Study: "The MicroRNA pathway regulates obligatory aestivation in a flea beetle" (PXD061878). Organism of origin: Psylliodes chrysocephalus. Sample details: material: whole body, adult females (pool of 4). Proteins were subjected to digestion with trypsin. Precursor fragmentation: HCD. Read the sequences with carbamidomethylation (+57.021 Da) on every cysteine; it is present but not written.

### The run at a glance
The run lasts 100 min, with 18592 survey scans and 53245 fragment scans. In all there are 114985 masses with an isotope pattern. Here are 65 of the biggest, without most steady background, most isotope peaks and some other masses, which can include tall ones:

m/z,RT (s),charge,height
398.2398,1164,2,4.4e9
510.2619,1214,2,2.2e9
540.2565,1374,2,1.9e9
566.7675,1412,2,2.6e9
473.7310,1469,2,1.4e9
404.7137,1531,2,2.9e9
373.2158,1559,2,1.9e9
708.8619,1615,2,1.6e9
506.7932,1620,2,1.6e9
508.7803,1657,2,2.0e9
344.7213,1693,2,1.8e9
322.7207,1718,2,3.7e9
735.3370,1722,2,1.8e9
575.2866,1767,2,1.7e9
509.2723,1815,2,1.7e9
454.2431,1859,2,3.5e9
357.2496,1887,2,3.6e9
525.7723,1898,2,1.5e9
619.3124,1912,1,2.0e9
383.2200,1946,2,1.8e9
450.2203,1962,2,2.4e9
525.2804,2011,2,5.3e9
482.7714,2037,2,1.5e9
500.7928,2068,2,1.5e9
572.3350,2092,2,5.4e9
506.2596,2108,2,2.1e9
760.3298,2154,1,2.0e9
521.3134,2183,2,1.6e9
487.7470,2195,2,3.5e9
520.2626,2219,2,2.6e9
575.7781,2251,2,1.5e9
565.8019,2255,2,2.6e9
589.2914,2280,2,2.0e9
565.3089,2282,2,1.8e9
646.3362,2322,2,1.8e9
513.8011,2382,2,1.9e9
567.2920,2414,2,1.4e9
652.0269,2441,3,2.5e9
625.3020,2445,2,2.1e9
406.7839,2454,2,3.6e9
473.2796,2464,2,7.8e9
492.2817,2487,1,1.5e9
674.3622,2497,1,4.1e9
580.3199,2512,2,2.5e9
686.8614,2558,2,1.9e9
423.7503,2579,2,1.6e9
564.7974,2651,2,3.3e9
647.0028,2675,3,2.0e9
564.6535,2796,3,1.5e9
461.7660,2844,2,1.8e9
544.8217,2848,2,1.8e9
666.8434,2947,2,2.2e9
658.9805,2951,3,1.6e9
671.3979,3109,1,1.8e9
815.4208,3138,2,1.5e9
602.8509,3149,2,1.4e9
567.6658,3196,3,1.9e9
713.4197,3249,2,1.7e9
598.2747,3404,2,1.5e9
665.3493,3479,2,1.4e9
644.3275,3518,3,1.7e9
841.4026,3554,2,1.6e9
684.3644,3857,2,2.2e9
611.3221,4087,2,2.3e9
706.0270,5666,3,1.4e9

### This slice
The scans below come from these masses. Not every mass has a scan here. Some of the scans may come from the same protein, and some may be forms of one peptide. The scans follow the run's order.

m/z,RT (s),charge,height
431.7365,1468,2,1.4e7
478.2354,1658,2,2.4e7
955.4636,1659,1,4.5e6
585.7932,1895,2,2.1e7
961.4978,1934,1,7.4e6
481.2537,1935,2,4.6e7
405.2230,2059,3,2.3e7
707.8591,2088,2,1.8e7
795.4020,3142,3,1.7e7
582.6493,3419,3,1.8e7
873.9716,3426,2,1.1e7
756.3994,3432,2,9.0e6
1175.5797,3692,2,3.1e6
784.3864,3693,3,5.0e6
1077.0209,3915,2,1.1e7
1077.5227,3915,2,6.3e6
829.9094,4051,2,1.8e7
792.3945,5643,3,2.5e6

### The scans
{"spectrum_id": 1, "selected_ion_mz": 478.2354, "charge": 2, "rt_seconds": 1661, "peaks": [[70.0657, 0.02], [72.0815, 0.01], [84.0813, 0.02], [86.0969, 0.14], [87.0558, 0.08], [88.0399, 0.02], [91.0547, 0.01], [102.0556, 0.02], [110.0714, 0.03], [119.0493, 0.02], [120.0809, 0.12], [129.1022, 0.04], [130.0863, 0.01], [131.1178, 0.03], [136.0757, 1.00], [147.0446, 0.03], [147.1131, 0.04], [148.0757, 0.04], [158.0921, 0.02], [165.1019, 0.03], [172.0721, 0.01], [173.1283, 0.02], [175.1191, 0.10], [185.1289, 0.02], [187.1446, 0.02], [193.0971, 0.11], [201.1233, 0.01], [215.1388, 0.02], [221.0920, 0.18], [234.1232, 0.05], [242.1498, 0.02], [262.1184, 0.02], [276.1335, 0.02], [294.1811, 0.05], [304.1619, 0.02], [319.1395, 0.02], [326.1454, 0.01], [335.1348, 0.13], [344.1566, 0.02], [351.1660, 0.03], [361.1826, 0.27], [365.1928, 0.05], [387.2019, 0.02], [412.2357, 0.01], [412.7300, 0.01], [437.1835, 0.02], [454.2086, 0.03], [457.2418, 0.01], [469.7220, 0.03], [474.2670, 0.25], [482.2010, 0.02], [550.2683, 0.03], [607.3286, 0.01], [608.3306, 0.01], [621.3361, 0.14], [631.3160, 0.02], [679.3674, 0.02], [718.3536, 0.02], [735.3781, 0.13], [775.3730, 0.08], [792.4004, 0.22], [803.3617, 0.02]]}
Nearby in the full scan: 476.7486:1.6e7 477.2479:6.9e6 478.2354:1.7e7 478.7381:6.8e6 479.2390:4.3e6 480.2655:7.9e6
Candidate peptides: {"YGNFLGER": 0.99}
Peak labels: 136.08 [imm(Y)], 361.18 [y3], 474.27 [y4], 792.40 [y7], 221.09 [b2], 86.10 [imm(L/I)], 621.34 [y5], 335.13 [b3], 735.38 [y6], 120.08 [imm(F)], 193.10 [a2], 175.12 [y1], 775.37 [y7-17], 87.06 [imm(N)], 234.12 [internal-NF-28], 469.72 [parent-17^2], 454.21 [a4], 319.14 [internal-GNF], 718.35 [y6-17], 262.12 [internal-NF], 304.16 [y2], 344.16 [y3-17], 102.06 [imm(E)], 482.20 [b4], 158.09 [y1-17], 172.07 [internal-GN], 457.24 [y4-17]

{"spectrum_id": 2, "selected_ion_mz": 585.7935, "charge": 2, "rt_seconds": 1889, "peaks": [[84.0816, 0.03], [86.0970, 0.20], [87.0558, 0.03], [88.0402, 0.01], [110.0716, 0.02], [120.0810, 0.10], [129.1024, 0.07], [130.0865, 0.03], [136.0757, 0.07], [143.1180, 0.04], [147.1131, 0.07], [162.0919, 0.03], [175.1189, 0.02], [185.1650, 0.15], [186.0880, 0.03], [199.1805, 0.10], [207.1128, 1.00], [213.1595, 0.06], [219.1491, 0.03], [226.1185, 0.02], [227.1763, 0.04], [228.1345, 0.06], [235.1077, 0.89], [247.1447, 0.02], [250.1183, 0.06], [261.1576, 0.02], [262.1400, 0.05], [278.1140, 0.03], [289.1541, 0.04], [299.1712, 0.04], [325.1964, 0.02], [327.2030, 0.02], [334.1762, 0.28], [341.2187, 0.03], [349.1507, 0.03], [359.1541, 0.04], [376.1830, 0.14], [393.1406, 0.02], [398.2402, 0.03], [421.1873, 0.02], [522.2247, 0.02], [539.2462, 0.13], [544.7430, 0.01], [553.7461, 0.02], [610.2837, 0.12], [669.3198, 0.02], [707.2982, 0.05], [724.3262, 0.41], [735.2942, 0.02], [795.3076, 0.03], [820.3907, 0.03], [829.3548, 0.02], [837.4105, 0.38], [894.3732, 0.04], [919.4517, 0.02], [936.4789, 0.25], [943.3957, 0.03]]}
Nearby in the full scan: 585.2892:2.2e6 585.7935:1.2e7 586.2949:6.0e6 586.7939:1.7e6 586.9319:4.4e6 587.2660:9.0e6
Candidate peptides: {"SFVINAYNDK": 0.99}
Peak labels: 207.11 [a2], 235.11 [b2], 724.33 [y6], 837.41 [y7], 334.18 [b3], 936.48 [y8], 86.10 [imm(L/I)], 185.17 [internal-VI-28], 376.18 [y3], 539.25 [y4], 610.28 [y5], 120.08 [imm(F)], 129.10 [y1-18], 147.11 [y1], 136.08 [imm(Y)], 213.16 [internal-VI], 250.12 [internal-YN-28], 228.13 [internal-IN], 707.30 [y6-17], 262.14 [y2], 299.17 [internal-INA], 359.15 [y3-17], 398.24 [internal-VINA], 349.15 [internal-NAY], 84.08 [imm(K-17)], 219.15 [internal-FV-28], 186.09 [internal-NA], 87.06 [imm(N)], 130.09 [y1-17], 820.39 [y7-17], 278.11 [internal-YN], 327.20 [internal-VIN], 522.22 [y4-17], 247.14 [internal-FV], 393.14 [internal-YND], 919.45 [y8-17], 88.04 [imm(D)]

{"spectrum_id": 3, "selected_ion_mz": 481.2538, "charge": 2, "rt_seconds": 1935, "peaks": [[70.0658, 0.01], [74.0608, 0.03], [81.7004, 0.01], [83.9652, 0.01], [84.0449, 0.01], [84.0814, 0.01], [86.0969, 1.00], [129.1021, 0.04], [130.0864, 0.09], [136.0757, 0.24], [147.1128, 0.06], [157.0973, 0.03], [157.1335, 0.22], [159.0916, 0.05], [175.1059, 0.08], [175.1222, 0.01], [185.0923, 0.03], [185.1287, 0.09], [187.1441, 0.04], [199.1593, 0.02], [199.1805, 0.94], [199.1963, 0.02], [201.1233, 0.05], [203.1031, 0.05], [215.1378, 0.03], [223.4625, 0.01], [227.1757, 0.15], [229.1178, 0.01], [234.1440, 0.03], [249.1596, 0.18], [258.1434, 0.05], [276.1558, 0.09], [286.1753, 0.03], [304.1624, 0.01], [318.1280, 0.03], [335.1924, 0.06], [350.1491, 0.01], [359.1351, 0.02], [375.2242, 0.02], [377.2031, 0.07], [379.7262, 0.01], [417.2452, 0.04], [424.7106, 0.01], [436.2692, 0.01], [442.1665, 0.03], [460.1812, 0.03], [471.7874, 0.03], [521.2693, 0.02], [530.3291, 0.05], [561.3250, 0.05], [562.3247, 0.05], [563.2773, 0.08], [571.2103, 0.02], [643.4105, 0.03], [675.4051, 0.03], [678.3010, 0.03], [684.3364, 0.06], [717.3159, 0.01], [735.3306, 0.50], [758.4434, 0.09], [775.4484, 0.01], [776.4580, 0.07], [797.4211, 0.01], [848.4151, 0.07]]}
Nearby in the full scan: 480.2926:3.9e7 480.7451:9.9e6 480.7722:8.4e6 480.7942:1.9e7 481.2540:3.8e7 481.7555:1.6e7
Candidate peptides: {"LIGDWTEK": 0.99}
Peak labels: 86.10 [imm(L/I)], 199.18 [a2], 735.33 [y6], 227.18 [b2], 130.09 [y1-17], 276.16 [y2], 563.28 [y4], 848.42 [y7], 377.20 [y3], 147.11 [y1], 159.09 [imm(W)], 258.14 [y2-18], 129.10 [y1-18], 460.18 [internal-GDWT], 74.06 [imm(T)], 359.14 [internal-GDW], 717.32 [y6-18], 84.08 [imm(K-17)], 84.04 [imm(E-18)], 424.71 [y7^2]

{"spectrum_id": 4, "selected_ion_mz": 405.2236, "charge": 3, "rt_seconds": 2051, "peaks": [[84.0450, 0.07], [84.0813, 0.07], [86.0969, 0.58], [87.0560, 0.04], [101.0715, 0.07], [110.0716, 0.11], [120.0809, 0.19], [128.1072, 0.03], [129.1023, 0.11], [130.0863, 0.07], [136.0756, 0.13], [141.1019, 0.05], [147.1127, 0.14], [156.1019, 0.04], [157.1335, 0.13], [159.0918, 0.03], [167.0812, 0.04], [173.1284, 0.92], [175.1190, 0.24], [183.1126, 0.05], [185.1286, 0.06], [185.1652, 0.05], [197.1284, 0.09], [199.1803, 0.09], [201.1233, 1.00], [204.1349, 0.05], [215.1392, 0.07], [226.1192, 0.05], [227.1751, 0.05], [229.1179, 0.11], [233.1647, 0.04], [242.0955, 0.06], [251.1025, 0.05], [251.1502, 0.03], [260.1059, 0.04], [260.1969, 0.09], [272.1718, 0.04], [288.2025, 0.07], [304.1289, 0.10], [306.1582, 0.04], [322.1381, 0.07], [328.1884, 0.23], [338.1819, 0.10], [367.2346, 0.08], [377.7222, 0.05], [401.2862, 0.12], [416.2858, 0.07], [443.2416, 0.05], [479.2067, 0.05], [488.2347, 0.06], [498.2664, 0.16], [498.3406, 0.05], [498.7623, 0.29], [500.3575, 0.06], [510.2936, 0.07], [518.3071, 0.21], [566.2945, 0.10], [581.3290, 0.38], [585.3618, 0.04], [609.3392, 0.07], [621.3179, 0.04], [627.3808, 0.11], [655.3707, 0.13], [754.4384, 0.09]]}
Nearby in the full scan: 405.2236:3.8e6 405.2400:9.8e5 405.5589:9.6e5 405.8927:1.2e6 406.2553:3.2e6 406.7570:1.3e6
Candidate peptides: {"SLQMVHIVMR": 0.99}
Peak labels: 201.12 [b2], 173.13 [a2], 86.10 [imm(L/I)], 498.76 [y8-17^2], 175.12 [y1], 328.19 [y5^2], 518.31 [y4], 655.37 [y5], 110.07 [imm(H)], 754.44 [y6], 101.07 [imm(Q)], 84.05 [imm(Q-17)], 183.11 [b2-18], 377.72 [y6^2], 443.24 [y7^2], 260.11 [internal-QM], 306.16 [y2], 251.15 [internal-HI]

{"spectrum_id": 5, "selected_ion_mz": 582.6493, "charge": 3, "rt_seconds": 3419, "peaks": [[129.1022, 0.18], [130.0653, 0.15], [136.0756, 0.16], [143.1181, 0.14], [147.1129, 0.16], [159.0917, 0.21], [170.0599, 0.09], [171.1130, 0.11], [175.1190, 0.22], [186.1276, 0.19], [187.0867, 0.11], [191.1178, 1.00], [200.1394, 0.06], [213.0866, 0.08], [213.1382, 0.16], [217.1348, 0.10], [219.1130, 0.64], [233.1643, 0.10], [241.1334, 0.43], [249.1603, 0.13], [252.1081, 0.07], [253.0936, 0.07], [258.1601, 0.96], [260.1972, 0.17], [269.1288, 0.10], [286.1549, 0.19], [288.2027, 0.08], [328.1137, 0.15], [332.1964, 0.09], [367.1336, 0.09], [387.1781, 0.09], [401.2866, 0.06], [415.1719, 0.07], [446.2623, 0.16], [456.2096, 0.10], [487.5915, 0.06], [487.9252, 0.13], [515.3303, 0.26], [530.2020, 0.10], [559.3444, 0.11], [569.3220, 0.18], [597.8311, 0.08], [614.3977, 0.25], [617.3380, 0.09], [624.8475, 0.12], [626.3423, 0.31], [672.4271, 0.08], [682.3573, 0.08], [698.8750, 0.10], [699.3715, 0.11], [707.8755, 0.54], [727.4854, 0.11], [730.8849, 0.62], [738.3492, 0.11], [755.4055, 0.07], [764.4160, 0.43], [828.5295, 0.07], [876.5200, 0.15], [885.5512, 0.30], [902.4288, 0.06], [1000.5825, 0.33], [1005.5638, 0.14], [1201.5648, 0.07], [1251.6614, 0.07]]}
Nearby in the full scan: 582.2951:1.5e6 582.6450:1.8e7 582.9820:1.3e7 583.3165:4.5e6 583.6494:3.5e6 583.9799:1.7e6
Candidate peptides: {"AFLYGGHDGTIVNLLR": 0.99}
Peak labels: 191.12 [a2], 219.11 [b2], 707.88 [y13^2], 764.42 [y14^2], 1000.58 [y9], 626.34 [y12^2], 885.55 [y8], 515.33 [y4], 614.40 [y5], 175.12 [y1], 569.32 [y10^2], 136.08 [imm(Y)], 727.49 [y6], 699.37 [y13-18^2 iso1], 698.88 [y13-18^2], 332.20 [b3], 367.13 [internal-GGHD], 617.34 [y12-18^2], 597.83 [y11^2], 288.20 [y2], 253.09 [internal-HD], 415.17 [internal-YGGH], 755.41 [y14-18^2], 252.11 [internal-GGH], 828.53 [y7], 401.29 [y3]

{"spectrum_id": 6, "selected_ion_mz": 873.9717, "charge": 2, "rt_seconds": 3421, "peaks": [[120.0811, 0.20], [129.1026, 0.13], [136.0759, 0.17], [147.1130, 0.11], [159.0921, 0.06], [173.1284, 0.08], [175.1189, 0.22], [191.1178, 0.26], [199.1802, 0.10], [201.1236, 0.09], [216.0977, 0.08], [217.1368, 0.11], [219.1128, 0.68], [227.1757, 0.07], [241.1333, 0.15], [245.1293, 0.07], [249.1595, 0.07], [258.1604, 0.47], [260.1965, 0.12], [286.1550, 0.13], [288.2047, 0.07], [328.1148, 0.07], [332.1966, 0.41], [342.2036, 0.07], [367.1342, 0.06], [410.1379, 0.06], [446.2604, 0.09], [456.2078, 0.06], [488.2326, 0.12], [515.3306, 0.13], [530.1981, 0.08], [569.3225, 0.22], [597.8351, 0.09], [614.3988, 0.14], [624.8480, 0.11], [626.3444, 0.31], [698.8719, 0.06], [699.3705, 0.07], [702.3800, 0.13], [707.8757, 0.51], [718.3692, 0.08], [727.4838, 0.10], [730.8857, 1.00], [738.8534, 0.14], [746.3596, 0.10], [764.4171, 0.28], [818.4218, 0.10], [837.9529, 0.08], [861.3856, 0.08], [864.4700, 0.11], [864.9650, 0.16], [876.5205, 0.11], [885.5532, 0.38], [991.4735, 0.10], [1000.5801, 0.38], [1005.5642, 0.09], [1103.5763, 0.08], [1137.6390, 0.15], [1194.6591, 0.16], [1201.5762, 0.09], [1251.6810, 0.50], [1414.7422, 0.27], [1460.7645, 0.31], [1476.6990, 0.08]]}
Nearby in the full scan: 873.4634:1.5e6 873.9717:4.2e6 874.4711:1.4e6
Candidate peptides: {"AFLYGGHDGTIVNLLR selected as M+1": 0.99}
Peak labels: 219.11 [b2], 707.88 [y13^2], 1251.68 [y12], 332.20 [b3], 1000.58 [y9], 885.55 [y8], 626.34 [y12^2], 764.42 [y14^2], 1414.74 [y13], 191.12 [a2], 569.32 [y10^2], 175.12 [y1], 120.08 [imm(F)], 136.08 [imm(Y)], 1194.66 [y11], 864.97 [parent-17^2], 1137.64 [y10], 614.40 [y5], 515.33 [y4], 864.47 [parent-18^2], 727.48 [y6], 199.18 [internal-LL-28], 746.36 [b7], 597.84 [y11^2], 861.39 [b8], 837.95 [y15^2], 718.37 [a7], 699.37 [y13-18^2 iso1], 227.18 [internal-LL], 288.20 [y2], 698.87 [y13-18^2], 367.13 [internal-GGHD]

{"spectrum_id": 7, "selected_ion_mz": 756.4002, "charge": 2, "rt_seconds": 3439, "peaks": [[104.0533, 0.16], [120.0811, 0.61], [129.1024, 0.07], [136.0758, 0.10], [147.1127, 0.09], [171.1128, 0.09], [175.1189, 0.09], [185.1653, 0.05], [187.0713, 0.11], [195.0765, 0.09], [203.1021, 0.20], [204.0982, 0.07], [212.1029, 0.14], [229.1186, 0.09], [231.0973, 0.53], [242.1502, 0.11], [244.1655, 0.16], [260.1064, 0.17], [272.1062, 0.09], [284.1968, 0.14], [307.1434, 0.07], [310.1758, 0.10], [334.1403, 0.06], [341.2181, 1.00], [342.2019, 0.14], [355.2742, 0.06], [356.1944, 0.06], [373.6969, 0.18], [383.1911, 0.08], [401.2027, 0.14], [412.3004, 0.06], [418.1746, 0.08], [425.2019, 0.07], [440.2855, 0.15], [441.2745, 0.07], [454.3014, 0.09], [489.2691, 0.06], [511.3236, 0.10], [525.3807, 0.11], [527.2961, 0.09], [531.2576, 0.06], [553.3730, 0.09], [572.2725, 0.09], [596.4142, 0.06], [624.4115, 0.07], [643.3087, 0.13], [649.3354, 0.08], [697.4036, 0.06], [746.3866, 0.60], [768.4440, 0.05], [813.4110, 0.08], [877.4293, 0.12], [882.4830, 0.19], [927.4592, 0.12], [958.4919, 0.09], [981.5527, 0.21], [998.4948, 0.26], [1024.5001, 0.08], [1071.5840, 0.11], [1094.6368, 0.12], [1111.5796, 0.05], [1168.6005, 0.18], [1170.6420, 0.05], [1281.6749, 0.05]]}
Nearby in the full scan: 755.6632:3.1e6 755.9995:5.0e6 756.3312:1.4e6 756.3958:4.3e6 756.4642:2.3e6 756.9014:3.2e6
Candidate peptides: {"ASMQLVNAGLWPPK": 0.90}
Peak labels: 341.22 [y3], 981.55 [y9], 882.48 [y8], 244.17 [y2], 104.05 [imm(M)], 1094.64 [y10], 242.15 [internal-AGL], 527.30 [y4], 147.11 [y1], 272.11 [b3-18], 418.17 [b4], 129.10 [y1-18], 356.19 [internal-NAGL], 531.26 [b5], 697.40 [y6], 768.44 [y7]

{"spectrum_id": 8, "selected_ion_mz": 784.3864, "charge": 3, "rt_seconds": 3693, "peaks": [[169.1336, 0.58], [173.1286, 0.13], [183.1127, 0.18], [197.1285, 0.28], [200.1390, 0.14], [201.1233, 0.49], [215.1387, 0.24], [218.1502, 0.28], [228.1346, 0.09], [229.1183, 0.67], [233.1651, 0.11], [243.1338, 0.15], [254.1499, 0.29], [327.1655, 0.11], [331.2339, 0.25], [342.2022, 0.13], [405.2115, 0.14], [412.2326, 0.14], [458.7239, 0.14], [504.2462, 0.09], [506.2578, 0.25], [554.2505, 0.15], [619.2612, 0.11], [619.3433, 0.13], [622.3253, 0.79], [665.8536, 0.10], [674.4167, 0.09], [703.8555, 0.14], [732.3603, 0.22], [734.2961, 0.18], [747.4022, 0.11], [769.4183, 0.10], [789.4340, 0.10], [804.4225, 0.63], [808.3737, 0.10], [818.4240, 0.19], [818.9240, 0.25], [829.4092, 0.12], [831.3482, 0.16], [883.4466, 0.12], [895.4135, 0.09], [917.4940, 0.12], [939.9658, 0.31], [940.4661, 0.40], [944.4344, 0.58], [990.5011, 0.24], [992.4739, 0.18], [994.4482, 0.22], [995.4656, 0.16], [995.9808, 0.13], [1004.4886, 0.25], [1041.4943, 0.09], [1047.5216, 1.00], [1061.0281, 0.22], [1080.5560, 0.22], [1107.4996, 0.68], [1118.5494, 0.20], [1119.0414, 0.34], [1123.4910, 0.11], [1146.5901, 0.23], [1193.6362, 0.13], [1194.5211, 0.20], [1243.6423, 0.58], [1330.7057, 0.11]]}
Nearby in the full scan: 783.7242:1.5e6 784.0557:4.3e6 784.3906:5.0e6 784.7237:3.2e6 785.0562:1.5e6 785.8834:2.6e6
Candidate peptides: {"DPYKDDPLYPVGWGQLTNSGK selected as M+1": 0.99}
Peak labels: 1047.52 [y10], 622.33 [y12^2], 1107.50 [b9], 804.42 [y8], 944.43 [b8], 1243.64 [y12], 169.13 [internal-PV-28], 254.15 [internal-PVG], 197.13 [internal-PV], 506.26 [y5], 990.50 [y9], 215.14 [internal-LT], 1146.59 [y11], 1061.03 [y19-17^2], 734.30 [b6], 831.35 [b7], 554.25 [b9^2], 405.21 [y4], 703.86 [y13^2], 619.34 [y6], 747.40 [y7], 504.25 [b4]

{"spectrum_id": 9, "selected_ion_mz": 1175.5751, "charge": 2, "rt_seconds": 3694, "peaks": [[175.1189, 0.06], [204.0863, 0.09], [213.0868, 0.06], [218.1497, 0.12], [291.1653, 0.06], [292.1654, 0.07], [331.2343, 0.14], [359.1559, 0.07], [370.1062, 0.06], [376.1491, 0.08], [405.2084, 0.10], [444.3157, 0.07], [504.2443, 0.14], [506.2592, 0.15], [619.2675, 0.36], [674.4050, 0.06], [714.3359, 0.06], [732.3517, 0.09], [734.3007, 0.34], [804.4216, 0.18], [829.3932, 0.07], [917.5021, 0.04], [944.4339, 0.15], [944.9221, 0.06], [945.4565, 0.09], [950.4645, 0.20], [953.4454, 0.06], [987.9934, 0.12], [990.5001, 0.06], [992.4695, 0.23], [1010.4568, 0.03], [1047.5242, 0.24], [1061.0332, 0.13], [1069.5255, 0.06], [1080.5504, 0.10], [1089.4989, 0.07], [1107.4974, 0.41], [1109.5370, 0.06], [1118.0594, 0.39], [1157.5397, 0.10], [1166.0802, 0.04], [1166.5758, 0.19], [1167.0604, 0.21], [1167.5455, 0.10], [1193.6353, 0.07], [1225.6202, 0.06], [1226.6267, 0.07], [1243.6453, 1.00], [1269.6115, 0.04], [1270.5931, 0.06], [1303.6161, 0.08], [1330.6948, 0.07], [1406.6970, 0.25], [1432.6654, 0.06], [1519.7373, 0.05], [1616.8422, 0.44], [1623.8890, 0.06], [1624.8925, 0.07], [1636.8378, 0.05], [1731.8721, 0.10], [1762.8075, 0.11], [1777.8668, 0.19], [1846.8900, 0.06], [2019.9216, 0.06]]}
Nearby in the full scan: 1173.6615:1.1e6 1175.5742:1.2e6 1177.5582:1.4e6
Candidate peptides: {"DPYKDDPLYPVGWGQLTNSGK": 0.99}
Peak labels: 1243.65 [y12], 1616.84 [y15], 1107.50 [b9], 1118.06 [y20^2], 619.27 [b5], 734.30 [b6], 1406.70 [y13], 1047.52 [y10], 1167.06 [parent-17^2], 1166.58 [parent-18^2], 804.42 [y8], 944.43 [b8], 506.26 [y5], 504.24 [b4], 987.99 [y18^2], 1731.87 [y16], 405.21 [y4], 1303.62 [b11], 376.15 [b3], 1226.63 [y12-17], 292.17 [internal-YK], 359.16 [internal-KDD], 1089.50 [b9-18], 1225.62 [y12-18], 1846.89 [y17], 1109.54 [y20-17^2], 213.09 [b2], 1069.53 [y19^2], 990.50 [y9], 291.17 [y3]

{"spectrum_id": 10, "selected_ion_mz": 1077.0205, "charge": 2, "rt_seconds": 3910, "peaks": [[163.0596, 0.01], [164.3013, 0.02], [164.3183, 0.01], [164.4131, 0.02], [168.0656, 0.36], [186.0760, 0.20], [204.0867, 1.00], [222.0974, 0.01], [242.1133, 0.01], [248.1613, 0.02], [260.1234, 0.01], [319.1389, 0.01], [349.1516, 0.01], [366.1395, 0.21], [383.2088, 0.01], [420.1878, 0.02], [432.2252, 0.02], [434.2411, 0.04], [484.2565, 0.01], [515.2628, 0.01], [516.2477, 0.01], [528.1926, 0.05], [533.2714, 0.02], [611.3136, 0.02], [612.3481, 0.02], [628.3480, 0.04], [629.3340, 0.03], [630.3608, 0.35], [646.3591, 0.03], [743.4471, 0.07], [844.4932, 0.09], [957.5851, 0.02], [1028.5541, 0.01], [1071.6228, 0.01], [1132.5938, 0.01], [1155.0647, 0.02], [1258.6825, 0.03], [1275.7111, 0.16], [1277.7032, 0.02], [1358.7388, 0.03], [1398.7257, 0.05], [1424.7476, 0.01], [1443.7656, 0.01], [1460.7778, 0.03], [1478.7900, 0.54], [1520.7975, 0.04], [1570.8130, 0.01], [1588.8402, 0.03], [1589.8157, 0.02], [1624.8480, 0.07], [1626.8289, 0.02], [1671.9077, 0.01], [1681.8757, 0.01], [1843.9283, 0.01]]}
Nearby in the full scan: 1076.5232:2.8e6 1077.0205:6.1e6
Candidate peptides: {"GFN[+876.3223]LTLPVWTK selected as M+1": 0.90}
Peak labels: 204.09 [ox HexNAc], 1478.79 [Y1], 168.07 [ox HexNAc-2H2O], 630.36 [y5], 366.14 [ox HexHexNAc], 186.08 [ox HexNAc-H2O], 1275.71 [Y0], 844.49 [y7], 1624.85 [Y1+Fuc], 743.45 [y6], 528.19 [ox Hex2HexNAc], 434.24 [y3], 628.35 [b6-18], 646.36 [b6], 629.33 [b6-17], 432.23 [b4], 533.27 [b5], 248.16 [y2], 957.59 [y8], 612.35 [y5-18], 516.25 [b5-17], 484.26 [internal-PVWT], 1071.62 [y9], 515.26 [b5-18], 1843.93 [Y3], 1681.88 [Y2], 383.21 [internal-PVW], 1028.55 [b9], 319.14 [b3]

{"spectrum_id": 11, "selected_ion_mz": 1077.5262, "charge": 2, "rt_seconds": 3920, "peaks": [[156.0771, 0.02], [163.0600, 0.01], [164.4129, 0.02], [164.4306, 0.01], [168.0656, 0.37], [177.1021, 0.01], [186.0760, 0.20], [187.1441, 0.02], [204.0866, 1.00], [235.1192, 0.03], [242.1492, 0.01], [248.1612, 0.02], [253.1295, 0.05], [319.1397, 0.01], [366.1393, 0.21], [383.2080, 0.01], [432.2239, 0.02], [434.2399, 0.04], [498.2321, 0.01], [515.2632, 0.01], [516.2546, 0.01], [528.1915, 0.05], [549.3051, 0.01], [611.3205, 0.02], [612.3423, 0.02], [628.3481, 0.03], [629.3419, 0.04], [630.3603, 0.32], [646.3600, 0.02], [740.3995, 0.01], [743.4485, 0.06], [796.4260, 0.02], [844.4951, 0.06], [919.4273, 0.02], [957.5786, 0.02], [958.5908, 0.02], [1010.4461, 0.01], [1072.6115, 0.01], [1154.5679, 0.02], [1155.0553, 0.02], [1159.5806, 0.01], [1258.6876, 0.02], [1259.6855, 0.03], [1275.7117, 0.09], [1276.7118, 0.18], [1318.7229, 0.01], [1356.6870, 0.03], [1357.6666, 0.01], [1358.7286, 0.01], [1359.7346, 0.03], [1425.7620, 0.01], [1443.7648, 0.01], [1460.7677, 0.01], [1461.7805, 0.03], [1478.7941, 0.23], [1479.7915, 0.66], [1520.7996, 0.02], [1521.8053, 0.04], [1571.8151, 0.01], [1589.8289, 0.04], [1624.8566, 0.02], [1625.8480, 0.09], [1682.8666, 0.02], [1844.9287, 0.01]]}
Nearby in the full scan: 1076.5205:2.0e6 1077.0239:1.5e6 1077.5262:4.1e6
Candidate peptides: {"GFN[+876.3223]LTLPVWTK selected as M+2": 0.90}
Peak labels: 204.09 [ox HexNAc], 1479.79 [Y1 iso1], 168.07 [ox HexNAc-2H2O], 630.36 [y5], 1478.79 [Y1], 366.14 [ox HexHexNAc], 186.08 [ox HexNAc-H2O], 1276.71 [Y0 iso1], 1625.85 [Y1+Fuc iso1], 1275.71 [Y0], 844.50 [y7], 743.45 [y6], 528.19 [ox Hex2HexNAc], 434.24 [y3], 628.35 [b6-18], 248.16 [y2], 957.58 [y8], 432.22 [b4], 646.36 [b6], 1624.86 [Y1+Fuc], 612.34 [y5-18], 515.26 [b5-18], 319.14 [b3], 516.25 [b5-17], 177.10 [a2], 383.21 [internal-PVW]

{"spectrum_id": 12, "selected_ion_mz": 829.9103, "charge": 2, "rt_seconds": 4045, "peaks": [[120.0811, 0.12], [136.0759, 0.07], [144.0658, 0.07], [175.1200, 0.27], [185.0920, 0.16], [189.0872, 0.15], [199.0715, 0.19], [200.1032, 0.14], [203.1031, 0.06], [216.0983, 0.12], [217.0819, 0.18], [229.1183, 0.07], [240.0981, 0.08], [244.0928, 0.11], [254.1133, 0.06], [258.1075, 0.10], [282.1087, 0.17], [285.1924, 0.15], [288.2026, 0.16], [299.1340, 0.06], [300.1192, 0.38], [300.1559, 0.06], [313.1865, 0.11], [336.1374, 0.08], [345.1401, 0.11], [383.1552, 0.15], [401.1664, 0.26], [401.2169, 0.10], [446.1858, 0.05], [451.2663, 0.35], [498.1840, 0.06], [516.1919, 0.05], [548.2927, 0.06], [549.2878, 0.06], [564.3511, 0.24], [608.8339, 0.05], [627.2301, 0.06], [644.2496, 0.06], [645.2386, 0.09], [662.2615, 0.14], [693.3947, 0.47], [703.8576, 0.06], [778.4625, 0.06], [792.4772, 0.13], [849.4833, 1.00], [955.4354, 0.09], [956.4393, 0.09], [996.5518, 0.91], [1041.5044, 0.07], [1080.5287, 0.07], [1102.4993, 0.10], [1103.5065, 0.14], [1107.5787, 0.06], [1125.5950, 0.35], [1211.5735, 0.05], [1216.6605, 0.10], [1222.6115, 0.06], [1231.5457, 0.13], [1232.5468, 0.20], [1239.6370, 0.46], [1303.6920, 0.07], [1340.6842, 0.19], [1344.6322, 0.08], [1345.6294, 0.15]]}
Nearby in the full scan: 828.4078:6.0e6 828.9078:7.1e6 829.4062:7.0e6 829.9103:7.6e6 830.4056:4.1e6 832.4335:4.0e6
Candidate peptides: {"DTTTNEFGVEIYLR selected as M+1": 0.99}
Peak labels: 849.48 [y7], 996.55 [y8], 693.39 [y5], 1239.64 [y10], 300.12 [b3-18], 1125.60 [y9], 451.27 [y3], 175.12 [y1], 401.17 [b4-18], 564.35 [y4], 199.07 [b2-18], 1340.68 [y11], 217.08 [b2], 185.09 [internal-TT-18], 288.20 [y2], 189.09 [a2], 662.26 [b6], 216.10 [internal-TN], 120.08 [imm(F)], 244.09 [internal-NE], 345.14 [internal-TNE], 645.24 [b6-17], 229.12 [internal-VE], 136.08 [imm(Y)], 644.25 [b6-18], 1107.58 [y9-18], 1222.61 [y10-17], 203.10 [internal-TT], 516.19 [b5-17], 446.19 [internal-TTNE]

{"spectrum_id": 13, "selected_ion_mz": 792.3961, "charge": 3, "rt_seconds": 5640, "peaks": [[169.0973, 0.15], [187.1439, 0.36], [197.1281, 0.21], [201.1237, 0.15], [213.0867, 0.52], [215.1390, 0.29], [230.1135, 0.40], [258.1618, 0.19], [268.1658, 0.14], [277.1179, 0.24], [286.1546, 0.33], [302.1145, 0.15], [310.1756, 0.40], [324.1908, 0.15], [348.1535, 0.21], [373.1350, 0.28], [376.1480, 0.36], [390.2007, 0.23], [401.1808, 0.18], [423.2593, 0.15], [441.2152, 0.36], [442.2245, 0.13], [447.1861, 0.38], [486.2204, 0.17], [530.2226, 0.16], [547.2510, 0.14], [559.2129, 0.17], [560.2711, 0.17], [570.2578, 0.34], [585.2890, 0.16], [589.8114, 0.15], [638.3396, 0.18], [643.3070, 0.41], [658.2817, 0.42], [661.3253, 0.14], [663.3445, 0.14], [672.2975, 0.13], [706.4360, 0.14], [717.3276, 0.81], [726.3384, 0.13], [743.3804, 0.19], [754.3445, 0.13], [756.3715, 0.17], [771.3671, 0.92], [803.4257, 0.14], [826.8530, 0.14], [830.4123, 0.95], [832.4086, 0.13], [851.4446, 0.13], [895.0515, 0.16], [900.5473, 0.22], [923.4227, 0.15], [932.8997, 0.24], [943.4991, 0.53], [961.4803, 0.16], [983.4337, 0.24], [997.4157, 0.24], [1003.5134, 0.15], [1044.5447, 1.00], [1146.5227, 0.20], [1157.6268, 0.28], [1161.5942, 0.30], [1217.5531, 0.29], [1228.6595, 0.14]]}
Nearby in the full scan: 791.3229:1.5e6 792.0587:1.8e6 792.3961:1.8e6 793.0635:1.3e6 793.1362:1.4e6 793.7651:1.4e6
Candidate peptides: {"VWDEQIPDYAITILFEMYK selected as M+1": 0.99}
Peak labels: 1044.54 [y8], 830.41 [y6], 771.37 [b6], 717.33 [y5], 943.50 [y7], 213.09 [internal-PD], 658.28 [b5], 310.18 [y2], 447.19 [internal-PDYA], 376.15 [internal-PDY], 441.22 [y3], 187.14 [internal-IT-28], 570.26 [y4], 286.15 [b2], 1217.55 [b10], 215.14 [internal-IT], 1157.63 [y9], 373.14 [internal-DEQ], 983.43 [b8], 277.12 [y4-17^2], 390.20 [internal-LFE], 197.13 [internal-IT-18], 258.16 [a2], 401.18 [b3], 560.27 [internal-PDYAI], 486.22 [internal-DEQI], 559.21 [internal-WDEQ], 530.22 [b4], 302.11 [internal-WD], 1228.66 [y10], 754.34 [b6-17]

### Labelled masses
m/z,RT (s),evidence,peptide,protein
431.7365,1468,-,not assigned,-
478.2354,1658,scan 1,YGNFLGER,Acid phosphatase (A0A9P0D4T7)
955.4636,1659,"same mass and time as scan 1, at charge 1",YGNFLGER,Acid phosphatase (A0A9P0D4T7)
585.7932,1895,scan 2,SFVINAYNDK,Acid phosphatase (A0A9P0D4T7)
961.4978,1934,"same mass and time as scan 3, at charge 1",LIGDWTEK,Acid phosphatase (A0A9P0D4T7)
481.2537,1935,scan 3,LIGDWTEK,Acid phosphatase (A0A9P0D4T7)
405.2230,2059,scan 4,SLQMVHIVMR,Acid phosphatase (A0A9P0D4T7)
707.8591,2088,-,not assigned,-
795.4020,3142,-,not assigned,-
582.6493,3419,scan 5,AFLYGGHDGTIVNLLR,Acid phosphatase (A0A9P0D4T7)
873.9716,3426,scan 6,AFLYGGHDGTIVNLLR selected as M+1,Acid phosphatase (A0A9P0D4T7)
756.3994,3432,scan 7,ASMQLVNAGLWPPK,Acid phosphatase (A0A9P0D4T7)
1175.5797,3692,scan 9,DPYKDDPLYPVGWGQLTNSGK,Acid phosphatase (A0A9P0D4T7)
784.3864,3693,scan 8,DPYKDDPLYPVGWGQLTNSGK selected as M+1,Acid phosphatase (A0A9P0D4T7)
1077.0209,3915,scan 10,GFN[+876.3223]LTLPVWTK selected as M+1,Acid phosphatase (A0A9P0D4T7)
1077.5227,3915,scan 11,GFN[+876.3223]LTLPVWTK selected as M+2,Acid phosphatase (A0A9P0D4T7)
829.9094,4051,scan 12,DTTTNEFGVEIYLR selected as M+1,Acid phosphatase (A0A9P0D4T7)
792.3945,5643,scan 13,VWDEQIPDYAITILFEMYK selected as M+1,Acid phosphatase (A0A9P0D4T7)

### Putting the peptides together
- Scans 1, 2, 3, 4, 5, 6, 7, 8, 9, 10, 11, 12 and 13: 10 peptides of Acid phosphatase (PSYICH_LOCUS10481, A0A9P0D4T7). These scans cover residues 37-46, 59-79, 93-100, 118-131, 219-229, 243-252, 265-272, 281-296 and 300-332 of its 387 residues.